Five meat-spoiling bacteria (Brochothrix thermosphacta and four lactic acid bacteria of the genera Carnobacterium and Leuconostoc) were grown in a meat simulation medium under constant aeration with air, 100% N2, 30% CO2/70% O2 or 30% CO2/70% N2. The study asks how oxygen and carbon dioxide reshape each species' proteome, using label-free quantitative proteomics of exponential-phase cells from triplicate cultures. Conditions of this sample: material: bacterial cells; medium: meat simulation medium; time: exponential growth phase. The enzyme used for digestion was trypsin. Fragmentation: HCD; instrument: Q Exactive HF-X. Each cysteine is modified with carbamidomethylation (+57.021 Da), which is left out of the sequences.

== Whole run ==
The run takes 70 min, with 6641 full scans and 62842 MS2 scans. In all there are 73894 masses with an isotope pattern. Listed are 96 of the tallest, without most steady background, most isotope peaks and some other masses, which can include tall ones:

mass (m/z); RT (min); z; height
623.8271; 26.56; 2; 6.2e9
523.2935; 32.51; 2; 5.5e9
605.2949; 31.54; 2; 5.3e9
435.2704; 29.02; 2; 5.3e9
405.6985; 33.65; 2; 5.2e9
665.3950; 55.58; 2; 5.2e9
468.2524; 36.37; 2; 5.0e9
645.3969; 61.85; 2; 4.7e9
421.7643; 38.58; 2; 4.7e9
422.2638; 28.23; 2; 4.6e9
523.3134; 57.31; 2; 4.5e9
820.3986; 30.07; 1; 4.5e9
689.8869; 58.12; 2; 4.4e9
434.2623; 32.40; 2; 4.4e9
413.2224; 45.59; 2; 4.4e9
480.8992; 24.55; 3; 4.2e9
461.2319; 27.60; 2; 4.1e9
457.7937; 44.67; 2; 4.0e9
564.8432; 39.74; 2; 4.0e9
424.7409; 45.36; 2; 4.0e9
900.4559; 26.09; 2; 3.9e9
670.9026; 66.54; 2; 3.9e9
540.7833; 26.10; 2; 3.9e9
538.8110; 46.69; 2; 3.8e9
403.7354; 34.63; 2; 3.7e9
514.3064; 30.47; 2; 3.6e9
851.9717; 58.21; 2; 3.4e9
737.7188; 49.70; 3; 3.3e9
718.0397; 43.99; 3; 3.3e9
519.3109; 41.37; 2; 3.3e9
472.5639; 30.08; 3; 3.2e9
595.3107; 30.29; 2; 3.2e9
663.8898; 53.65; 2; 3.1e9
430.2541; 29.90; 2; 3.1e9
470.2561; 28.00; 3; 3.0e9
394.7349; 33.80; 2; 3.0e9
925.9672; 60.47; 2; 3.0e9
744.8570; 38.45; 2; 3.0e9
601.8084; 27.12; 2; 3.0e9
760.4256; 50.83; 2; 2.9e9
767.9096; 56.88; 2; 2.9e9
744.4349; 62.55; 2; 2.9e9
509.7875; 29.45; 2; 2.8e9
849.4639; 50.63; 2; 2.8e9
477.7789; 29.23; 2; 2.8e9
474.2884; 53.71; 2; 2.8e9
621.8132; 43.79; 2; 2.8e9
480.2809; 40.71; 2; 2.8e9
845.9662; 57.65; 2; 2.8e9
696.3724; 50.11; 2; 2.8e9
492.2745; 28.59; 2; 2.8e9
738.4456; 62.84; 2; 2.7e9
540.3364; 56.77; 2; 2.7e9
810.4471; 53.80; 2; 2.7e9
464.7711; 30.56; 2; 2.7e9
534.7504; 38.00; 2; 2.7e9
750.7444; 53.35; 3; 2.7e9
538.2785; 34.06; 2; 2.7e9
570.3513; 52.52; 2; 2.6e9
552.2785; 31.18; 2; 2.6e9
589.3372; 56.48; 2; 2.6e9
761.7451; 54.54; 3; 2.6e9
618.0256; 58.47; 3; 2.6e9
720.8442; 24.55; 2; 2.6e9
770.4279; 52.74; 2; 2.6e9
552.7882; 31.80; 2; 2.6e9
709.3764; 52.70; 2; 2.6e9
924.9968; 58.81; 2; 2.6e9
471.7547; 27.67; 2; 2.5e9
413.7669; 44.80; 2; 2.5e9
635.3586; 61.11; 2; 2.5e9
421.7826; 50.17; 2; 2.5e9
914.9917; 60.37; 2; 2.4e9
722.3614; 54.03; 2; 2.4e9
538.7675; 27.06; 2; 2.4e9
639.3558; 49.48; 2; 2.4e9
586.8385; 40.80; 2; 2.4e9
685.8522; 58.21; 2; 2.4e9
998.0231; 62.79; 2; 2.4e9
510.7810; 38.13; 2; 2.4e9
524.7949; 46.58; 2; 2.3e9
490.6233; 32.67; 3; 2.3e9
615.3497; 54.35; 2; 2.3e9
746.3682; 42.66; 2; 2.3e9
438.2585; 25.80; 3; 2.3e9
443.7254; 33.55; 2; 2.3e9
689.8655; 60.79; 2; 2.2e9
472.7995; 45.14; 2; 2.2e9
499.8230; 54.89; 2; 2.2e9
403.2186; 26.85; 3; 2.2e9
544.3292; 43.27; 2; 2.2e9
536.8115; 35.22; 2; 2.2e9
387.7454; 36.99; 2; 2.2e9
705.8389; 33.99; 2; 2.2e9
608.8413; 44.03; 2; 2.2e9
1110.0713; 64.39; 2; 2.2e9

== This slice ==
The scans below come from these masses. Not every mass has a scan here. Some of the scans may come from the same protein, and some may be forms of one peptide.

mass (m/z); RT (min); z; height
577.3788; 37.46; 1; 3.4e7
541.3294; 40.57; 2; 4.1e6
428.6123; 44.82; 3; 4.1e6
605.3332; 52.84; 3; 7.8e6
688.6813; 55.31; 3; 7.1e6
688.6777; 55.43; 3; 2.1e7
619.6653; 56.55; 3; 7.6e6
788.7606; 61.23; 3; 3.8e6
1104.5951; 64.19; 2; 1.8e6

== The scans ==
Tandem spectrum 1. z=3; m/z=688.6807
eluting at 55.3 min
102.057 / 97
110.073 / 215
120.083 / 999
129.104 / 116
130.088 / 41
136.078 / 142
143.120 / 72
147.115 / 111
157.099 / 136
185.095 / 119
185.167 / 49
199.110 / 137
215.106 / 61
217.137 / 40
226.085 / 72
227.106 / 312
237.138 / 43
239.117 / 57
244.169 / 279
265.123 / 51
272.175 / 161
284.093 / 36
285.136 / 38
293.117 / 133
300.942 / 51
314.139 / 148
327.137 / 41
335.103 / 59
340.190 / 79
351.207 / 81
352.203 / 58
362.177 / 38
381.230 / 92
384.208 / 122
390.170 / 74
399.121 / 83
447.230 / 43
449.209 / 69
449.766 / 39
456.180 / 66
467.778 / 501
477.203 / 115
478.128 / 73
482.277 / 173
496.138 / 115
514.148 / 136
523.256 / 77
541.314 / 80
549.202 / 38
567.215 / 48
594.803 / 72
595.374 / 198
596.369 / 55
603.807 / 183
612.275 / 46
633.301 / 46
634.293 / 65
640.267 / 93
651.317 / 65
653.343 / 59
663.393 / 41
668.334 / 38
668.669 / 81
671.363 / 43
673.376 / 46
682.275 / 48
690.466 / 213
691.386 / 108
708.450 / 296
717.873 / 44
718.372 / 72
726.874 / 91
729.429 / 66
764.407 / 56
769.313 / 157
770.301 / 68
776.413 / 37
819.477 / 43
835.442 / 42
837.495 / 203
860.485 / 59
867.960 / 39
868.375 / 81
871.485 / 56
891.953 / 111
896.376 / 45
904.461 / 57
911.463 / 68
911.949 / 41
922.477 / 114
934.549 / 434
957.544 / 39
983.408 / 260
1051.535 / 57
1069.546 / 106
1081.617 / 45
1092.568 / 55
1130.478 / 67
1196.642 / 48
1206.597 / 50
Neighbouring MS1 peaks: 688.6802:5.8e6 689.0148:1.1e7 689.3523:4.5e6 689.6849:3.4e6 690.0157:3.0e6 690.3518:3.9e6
Putative peptide: SPEYYEVDFPELITHPK (almost certain)
Protein: tRNA(Ile)-lysidine synthase (tilS, A0AAW9JWH2)
Fragment matches: {"102.06": "Imm-E", "110.07": "Imm-H", "120.08": "Imm-F", "129.10": "y1-H2O", "130.09": "y1-NH3", "136.08": "Imm-Y", "147.12": "y1", "157.10": "a2", "185.10": "b2", "199.11": "internal PE-CO", "215.11": "internal VD", "227.11": "internal PE", "239.12": "internal TH", "244.17": "y2", "265.12": "internal EY-CO", "293.12": "internal EY", "314.14": "b3", "327.14": "internal YY", "340.19": "internal PEL", "352.20": "internal ITH", "362.18": "internal VDF", "381.23": "y3", "390.17": "internal PEY", "449.21": "a4", "456.18": "internal EYY", "467.78": "y8^2", "477.20": "b4", "482.28": "y4", "541.31": "y9^2", "612.28": "a5", "640.27": "b5", "691.39": "internal PELITH", "708.45": "y6", "769.31": "b6", "819.48": "y7-H2O", "837.50": "y7", "868.38": "b7", "934.55": "y8", "983.41": "b8", "1081.62": "y9", "1130.48": "b9", "1196.64": "y10"}

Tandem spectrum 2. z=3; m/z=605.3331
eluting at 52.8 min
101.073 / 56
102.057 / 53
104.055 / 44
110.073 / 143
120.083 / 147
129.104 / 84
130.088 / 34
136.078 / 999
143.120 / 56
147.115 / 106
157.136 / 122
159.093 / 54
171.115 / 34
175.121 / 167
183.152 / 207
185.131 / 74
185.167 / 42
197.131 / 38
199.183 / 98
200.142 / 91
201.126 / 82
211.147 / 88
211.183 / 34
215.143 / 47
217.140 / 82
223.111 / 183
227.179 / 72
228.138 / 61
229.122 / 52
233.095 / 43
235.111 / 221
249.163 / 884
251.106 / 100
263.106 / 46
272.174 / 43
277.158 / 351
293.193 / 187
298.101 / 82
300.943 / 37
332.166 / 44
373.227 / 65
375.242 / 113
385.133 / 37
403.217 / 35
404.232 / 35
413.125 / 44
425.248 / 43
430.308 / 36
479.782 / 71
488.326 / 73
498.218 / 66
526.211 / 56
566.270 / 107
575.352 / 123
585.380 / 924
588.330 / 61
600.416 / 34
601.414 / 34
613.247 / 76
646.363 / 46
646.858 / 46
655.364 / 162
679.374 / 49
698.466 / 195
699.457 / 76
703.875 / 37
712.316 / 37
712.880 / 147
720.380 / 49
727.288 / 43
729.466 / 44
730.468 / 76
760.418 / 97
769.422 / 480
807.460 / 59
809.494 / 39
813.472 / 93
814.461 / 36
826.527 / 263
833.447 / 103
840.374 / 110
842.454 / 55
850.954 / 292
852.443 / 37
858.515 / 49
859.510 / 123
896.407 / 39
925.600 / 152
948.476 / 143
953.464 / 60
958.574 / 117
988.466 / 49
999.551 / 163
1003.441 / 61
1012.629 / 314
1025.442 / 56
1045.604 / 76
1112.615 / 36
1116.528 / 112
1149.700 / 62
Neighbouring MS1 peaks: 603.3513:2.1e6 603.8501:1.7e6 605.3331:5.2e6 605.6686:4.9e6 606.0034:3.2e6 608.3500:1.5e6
Putative peptide: IYLDCHSVQLPLTVR (almost certain)
Protein: tRNA(Ile)-lysidine synthase (tilS, A0AAW9JWH2)
Fragment matches: {"101.07": "Imm-Q", "110.07": "Imm-H", "136.08": "Imm-Y", "175.12": "y1", "183.15": "internal LP-CO", "197.13": "internal LT-H2O", "200.14": "internal VQ-CO", "201.13": "internal TV", "211.15": "internal LP", "215.14": "internal LT", "228.14": "internal VQ", "229.12": "internal LD", "249.16": "a2", "277.16": "b2", "293.19": "y5^2", "298.10": "internal CH", "375.24": "y3", "385.13": "internal CHS", "488.33": "y4", "526.21": "internal LDCH", "575.35": "y10^2", "585.38": "y5", "646.36": "y11-H2O^2", "655.36": "y11^2", "698.47": "y6", "703.88": "y12-H2O^2", "712.88": "y12^2", "720.38": "b12^2", "760.42": "y13-H2O^2", "769.42": "y13^2", "809.49": "y7-NH3", "826.53": "y7", "850.95": "y14^2", "925.60": "y8", "988.47": "b8", "1012.63": "y9", "1116.53": "b9"}

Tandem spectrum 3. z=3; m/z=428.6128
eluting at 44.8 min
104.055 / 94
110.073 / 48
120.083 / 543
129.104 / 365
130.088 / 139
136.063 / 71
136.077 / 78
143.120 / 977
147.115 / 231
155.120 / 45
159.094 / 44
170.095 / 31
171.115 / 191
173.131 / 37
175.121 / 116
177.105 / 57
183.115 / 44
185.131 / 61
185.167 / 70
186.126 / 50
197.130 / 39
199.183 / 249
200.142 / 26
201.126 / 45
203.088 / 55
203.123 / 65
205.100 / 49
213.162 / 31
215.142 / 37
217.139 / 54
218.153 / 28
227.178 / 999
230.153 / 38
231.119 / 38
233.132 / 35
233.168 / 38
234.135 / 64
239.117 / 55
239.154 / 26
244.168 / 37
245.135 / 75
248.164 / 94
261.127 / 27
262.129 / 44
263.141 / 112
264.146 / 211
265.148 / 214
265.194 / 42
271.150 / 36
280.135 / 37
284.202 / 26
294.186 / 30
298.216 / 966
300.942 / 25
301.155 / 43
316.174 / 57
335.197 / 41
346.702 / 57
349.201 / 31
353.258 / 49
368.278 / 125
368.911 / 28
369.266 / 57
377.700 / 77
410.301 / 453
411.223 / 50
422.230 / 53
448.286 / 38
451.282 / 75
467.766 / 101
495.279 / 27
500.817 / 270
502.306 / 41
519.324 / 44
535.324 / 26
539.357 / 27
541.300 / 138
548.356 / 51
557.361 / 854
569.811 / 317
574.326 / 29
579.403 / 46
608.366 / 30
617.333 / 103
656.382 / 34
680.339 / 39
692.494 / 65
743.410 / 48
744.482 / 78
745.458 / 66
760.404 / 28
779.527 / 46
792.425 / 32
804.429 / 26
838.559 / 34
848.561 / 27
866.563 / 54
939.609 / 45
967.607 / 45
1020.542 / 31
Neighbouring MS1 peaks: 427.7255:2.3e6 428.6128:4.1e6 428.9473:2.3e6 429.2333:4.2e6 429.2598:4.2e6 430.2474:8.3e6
Putative peptide: GILVRPLLSSTK (almost certain)
Protein: tRNA(Ile)-lysidine synthase (tilS, A0AAW9JWH2)
Fragment matches: {"129.10": "y1-H2O", "130.09": "y1-NH3", "143.12": "a2", "147.12": "y1", "171.12": "b2", "230.15": "y2-H2O", "248.16": "y2", "284.20": "b3", "335.20": "y3", "369.27": "internal LVR", "422.23": "y4", "451.28": "y8^2", "500.82": "y9^2", "548.36": "y10-H2O^2", "557.36": "y10^2", "745.46": "y7"}

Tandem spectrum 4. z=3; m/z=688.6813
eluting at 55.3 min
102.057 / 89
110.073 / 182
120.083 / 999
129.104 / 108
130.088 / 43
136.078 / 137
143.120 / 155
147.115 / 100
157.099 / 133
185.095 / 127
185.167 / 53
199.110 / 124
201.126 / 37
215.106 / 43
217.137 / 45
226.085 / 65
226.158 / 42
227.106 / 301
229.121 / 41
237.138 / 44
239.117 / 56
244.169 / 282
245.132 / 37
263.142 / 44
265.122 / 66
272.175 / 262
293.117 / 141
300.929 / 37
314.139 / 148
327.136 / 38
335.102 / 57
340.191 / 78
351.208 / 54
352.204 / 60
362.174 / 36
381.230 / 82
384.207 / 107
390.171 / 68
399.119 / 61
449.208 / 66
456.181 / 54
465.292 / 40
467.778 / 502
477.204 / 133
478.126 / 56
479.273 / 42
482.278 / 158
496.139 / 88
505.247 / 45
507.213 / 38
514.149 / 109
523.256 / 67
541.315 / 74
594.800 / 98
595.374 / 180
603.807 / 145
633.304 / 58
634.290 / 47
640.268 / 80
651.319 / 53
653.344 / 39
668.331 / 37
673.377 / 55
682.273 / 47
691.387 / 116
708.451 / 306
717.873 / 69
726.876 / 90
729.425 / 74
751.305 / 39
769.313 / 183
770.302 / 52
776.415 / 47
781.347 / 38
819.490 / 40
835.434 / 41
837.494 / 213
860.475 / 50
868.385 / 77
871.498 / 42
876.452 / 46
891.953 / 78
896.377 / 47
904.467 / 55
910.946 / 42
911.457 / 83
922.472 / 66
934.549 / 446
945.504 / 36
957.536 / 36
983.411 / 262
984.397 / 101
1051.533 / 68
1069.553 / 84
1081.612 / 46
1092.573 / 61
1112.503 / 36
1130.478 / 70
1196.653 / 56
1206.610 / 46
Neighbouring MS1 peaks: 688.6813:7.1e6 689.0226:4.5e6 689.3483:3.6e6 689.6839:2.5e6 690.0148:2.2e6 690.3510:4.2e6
The same precursor as scan 1 and at about the same time. Shared peaks include that scan's y4, y6, y7, y8, y8^2, y9, y9^2 and y10.
Putative peptide: SPEYYEVDFPELITHPK (almost certain)
Protein: tRNA(Ile)-lysidine synthase (tilS, A0AAW9JWH2)
Fragment matches: {"102.06": "Imm-E", "110.07": "Imm-H", "120.08": "Imm-F", "129.10": "y1-H2O", "130.09": "y1-NH3", "136.08": "Imm-Y", "147.12": "y1", "157.10": "a2", "185.10": "b2", "199.11": "internal PE-CO", "201.13": "internal EV-CO", "215.11": "internal VD", "217.14": "internal FP-CO", "226.16": "y2-H2O", "227.11": "internal PE", "229.12": "internal EV", "239.12": "internal TH", "244.17": "y2", "245.13": "internal FP", "265.12": "internal EY-CO", "293.12": "internal EY", "314.14": "b3", "327.14": "internal YY", "340.19": "internal PEL", "352.20": "internal ITH", "362.17": "internal VDF", "381.23": "y3", "390.17": "internal PEY", "449.21": "a4", "456.18": "internal EYY", "467.78": "y8^2", "477.20": "b4", "482.28": "y4", "507.21": "internal YEVD", "541.32": "y9^2", "640.27": "b5", "691.39": "internal PELITH", "708.45": "y6", "751.31": "b6-H2O", "769.31": "b6", "781.35": "internal PEYYEV", "819.49": "y7-H2O", "837.49": "y7", "868.39": "b7", "934.55": "y8", "983.41": "b8", "1081.61": "y9", "1130.48": "b9", "1196.65": "y10"}

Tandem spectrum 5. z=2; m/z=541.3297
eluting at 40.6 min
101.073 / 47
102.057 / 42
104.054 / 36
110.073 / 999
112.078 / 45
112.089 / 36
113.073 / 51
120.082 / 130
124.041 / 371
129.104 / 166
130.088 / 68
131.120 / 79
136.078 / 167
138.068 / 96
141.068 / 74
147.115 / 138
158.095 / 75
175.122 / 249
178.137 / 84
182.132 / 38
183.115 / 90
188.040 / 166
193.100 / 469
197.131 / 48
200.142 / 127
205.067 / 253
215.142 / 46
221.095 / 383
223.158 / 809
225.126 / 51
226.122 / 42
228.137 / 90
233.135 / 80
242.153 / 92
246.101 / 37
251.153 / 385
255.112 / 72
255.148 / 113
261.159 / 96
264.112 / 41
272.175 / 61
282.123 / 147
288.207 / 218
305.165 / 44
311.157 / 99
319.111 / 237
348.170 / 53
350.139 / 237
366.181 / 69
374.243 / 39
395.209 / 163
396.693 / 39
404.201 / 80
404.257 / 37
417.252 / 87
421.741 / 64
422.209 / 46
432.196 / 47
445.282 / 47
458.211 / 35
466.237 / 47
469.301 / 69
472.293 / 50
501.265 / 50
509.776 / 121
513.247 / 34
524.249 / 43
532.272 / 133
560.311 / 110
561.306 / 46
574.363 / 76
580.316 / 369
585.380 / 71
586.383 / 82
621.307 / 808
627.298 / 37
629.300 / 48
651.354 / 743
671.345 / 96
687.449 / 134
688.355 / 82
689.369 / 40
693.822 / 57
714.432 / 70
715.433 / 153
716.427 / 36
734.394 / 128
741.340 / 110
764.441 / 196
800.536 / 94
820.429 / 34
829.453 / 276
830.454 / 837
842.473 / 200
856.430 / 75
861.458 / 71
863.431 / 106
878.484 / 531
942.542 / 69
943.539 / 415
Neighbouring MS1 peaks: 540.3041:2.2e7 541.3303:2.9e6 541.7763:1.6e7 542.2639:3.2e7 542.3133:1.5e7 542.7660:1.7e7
Putative peptide: GSHLIGISGIK (highly likely)
Protein: tRNA(Ile)-lysidine synthase (tilS, A0AAW9JWH2)
Fragment matches: {"110.07": "Imm-H", "129.10": "y1-H2O", "130.09": "y1-NH3", "147.12": "y1", "264.11": "b3-H2O", "282.12": "b3", "395.21": "b4", "404.26": "y4", "469.30": "y9^2", "574.36": "y6", "687.45": "y7", "800.54": "y8"}
Probable co-eluting peptide: GM(ox)NLAYELR [z=2] - y1 175.12, b2 205.07, y2 288.21, b3 319.11, y3 417.25, b4 432.20, y4 580.32, y5 651.35, y6 764.44, y7 878.48

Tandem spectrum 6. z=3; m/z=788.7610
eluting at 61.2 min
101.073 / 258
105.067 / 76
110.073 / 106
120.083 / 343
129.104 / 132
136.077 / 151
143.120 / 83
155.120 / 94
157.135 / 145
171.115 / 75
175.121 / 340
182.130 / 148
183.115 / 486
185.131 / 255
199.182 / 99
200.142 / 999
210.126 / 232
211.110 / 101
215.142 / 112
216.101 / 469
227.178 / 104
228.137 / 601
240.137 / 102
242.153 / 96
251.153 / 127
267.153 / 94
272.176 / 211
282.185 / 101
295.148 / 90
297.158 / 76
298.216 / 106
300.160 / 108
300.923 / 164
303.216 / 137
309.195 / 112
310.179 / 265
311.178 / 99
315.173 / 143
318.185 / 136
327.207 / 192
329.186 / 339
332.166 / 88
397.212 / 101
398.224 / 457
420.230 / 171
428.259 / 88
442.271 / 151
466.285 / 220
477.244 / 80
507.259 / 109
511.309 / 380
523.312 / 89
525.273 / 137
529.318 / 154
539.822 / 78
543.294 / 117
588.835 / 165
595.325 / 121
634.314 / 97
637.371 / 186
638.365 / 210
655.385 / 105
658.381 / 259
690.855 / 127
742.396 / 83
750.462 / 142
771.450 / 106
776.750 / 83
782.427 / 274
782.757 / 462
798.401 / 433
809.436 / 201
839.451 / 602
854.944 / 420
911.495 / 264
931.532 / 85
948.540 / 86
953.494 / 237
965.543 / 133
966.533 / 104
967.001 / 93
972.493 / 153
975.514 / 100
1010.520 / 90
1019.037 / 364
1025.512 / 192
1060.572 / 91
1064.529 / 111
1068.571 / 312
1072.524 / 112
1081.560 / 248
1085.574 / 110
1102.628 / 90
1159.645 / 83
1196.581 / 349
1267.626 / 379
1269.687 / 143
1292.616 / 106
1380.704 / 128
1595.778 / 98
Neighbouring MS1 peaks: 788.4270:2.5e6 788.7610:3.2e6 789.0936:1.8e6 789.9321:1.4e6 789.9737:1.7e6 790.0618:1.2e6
Putative peptide: QVVSQLLSQLADQNPFEYKR via the M+1 peak (almost certain)
Protein: tRNA(Ile)-lysidine synthase (tilS, A0AAW9JWH2)
Fragment matches: {"101.07": "a1", "120.08": "Imm-F", "136.08": "Imm-Y", "157.14": "internal LA-CO", "175.12": "y1", "185.13": "internal LA", "199.18": "internal LL-CO", "200.14": "a2", "210.13": "b2-H2O", "211.11": "b2-NH3", "216.10": "internal SQ", "227.18": "internal LL", "228.14": "b2", "242.15": "internal QL", "300.16": "internal LAD", "303.22": "y2", "309.20": "b3-H2O", "310.18": "b3-NH3", "327.21": "b3", "329.19": "internal SQL", "397.21": "b4-NH3", "420.23": "y6^2", "442.27": "internal SQLL", "466.29": "y3", "477.24": "y7^2", "525.27": "b5-NH3", "595.33": "y4", "634.31": "y10^2", "637.37": "b6-H2O", "638.37": "b6-NH3", "655.39": "b6", "690.86": "y11^2", "742.40": "y5", "750.46": "b7-H2O", "782.43": "precursor-H2O^3", "782.76": "precursor-NH3^3", "798.40": "y13^2", "839.45": "y6", "854.94": "y14^2", "911.50": "y15^2", "953.49": "y7", "965.54": "b9-H2O", "966.53": "b9-NH3", "967.00": "y16-NH3^2", "975.51": "y16^2", "1010.52": "y17-NH3^2", "1019.04": "y17^2", "1064.53": "y8-NH3", "1068.57": "y18^2", "1081.56": "y8", "1196.58": "y9", "1267.63": "y10", "1380.70": "y11", "1595.78": "y13"}

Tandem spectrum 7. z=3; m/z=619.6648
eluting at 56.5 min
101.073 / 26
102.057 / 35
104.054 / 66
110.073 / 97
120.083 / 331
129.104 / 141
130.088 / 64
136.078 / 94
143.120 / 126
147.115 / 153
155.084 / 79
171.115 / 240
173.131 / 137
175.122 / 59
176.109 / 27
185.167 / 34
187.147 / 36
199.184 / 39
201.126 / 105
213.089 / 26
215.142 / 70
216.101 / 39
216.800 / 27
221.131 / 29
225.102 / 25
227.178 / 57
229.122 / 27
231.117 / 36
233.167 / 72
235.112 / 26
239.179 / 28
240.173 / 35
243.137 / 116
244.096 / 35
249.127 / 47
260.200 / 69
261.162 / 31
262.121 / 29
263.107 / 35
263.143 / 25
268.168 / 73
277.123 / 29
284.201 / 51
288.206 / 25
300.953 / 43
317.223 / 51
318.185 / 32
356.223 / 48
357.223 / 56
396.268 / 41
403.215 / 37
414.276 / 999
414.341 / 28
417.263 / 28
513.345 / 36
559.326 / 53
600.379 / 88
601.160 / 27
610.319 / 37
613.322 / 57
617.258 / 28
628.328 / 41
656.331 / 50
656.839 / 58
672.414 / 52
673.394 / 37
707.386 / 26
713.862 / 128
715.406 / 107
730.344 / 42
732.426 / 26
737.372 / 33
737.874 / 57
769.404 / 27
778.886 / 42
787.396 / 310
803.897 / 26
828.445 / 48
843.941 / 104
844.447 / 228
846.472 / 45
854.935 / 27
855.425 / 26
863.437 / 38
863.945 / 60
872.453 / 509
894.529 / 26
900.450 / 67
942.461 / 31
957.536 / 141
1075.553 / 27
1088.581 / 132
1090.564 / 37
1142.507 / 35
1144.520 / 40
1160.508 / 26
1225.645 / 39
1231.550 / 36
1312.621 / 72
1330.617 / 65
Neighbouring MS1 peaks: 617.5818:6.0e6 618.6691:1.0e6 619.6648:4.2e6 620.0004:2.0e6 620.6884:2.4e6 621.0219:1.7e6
Putative peptide: IGLFNSHMLEDSVPGLK (almost certain)
Protein: tRNA(Ile)-lysidine synthase (tilS, A0AAW9JWH2)
Fragment matches: {"102.06": "Imm-E", "104.05": "Imm-M", "110.07": "Imm-H", "120.08": "Imm-F", "129.10": "y1-H2O", "130.09": "y1-NH3", "143.12": "a2", "147.12": "y1", "155.08": "internal PG", "171.12": "b2", "215.14": "internal LE-CO", "225.10": "internal SH", "233.17": "internal LF-CO", "243.14": "internal LE", "260.20": "y2", "261.16": "internal LF", "262.12": "internal FN", "268.17": "internal PGL", "284.20": "b3", "317.22": "y3", "318.19": "internal GLF", "396.27": "y4-H2O", "414.28": "y4", "513.35": "y5", "600.38": "y6", "613.32": "y11^2", "656.84": "y12^2", "713.86": "y13^2", "715.41": "y7", "769.40": "b7", "778.89": "y14-NH3^2", "787.40": "y14^2", "843.94": "y15^2", "844.45": "y8", "863.44": "y16-H2O^2", "863.95": "y16-NH3^2", "872.45": "y16^2", "900.45": "b8", "957.54": "y9", "1088.58": "y10", "1225.65": "y11"}

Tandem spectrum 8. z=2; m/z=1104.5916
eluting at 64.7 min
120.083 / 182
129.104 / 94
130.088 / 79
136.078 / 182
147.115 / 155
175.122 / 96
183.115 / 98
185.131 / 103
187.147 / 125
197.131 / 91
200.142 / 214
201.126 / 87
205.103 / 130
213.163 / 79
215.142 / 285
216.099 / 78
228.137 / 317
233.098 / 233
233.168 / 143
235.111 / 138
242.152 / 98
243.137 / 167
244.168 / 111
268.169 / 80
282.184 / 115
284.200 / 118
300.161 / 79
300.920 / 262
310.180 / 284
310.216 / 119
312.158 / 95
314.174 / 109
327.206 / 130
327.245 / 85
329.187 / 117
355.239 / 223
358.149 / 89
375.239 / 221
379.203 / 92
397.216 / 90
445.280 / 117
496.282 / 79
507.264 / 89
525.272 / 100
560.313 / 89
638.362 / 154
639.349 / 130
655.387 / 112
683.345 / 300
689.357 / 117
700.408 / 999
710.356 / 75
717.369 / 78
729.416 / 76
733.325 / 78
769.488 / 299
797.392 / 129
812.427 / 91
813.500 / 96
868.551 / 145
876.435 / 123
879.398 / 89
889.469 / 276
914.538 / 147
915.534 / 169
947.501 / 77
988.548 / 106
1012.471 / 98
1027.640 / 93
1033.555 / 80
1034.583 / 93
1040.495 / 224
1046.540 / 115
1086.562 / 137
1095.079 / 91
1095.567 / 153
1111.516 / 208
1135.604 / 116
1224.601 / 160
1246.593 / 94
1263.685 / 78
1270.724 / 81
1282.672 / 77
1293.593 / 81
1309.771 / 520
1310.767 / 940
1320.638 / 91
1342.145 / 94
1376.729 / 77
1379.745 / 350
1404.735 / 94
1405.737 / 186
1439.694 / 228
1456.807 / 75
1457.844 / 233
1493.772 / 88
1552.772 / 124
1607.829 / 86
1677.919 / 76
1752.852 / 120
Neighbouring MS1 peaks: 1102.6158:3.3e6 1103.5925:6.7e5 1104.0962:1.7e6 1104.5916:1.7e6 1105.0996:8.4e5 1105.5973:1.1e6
Putative peptide: QVVSQLLSQLADQNPFEYK via the M+1 peak (almost certain)
Protein: tRNA(Ile)-lysidine synthase (tilS, A0AAW9JWH2)
Fragment matches: {"120.08": "Imm-F", "129.10": "y1-H2O", "130.09": "y1-NH3", "136.08": "Imm-Y", "147.12": "y1", "200.14": "a2", "228.14": "b2", "300.16": "internal LAD", "310.18": "y2", "327.21": "b3", "329.19": "internal SQL", "355.24": "internal QLL", "397.22": "b4-NH3", "525.27": "b5-NH3", "638.36": "b6-NH3", "655.39": "b6", "683.35": "y5", "797.39": "y6", "1095.08": "precursor-H2O^2", "1095.57": "precursor-NH3^2", "1111.52": "y9", "1224.60": "y10", "1439.69": "y12", "1552.77": "y13"}

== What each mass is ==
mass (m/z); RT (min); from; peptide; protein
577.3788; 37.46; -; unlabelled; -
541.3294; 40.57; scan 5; GSHLIGISGIK; tilS
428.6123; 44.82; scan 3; GILVRPLLSSTK; tilS
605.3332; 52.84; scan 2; IYLDCHSVQLPLTVR; tilS
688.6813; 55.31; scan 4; SPEYYEVDFPELITHPK; tilS
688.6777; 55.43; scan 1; SPEYYEVDFPELITHPK; tilS
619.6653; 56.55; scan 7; IGLFNSHMLEDSVPGLK; tilS
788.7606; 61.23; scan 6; QVVSQLLSQLADQNPFEYKR via the M+1 peak; tilS
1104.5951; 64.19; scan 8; QVVSQLLSQLADQNPFEYK via the M+1 peak; tilS

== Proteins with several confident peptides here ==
- Scans 1, 2, 3, 4, 5, 6, 7 and 8: 7 peptides of tRNA(Ile)-lysidine synthase (tilS, A0AAW9JWH2). These scans cover residues 141-151, 159-170, 249-265, 270-289 and 356-387 of its 466 residues.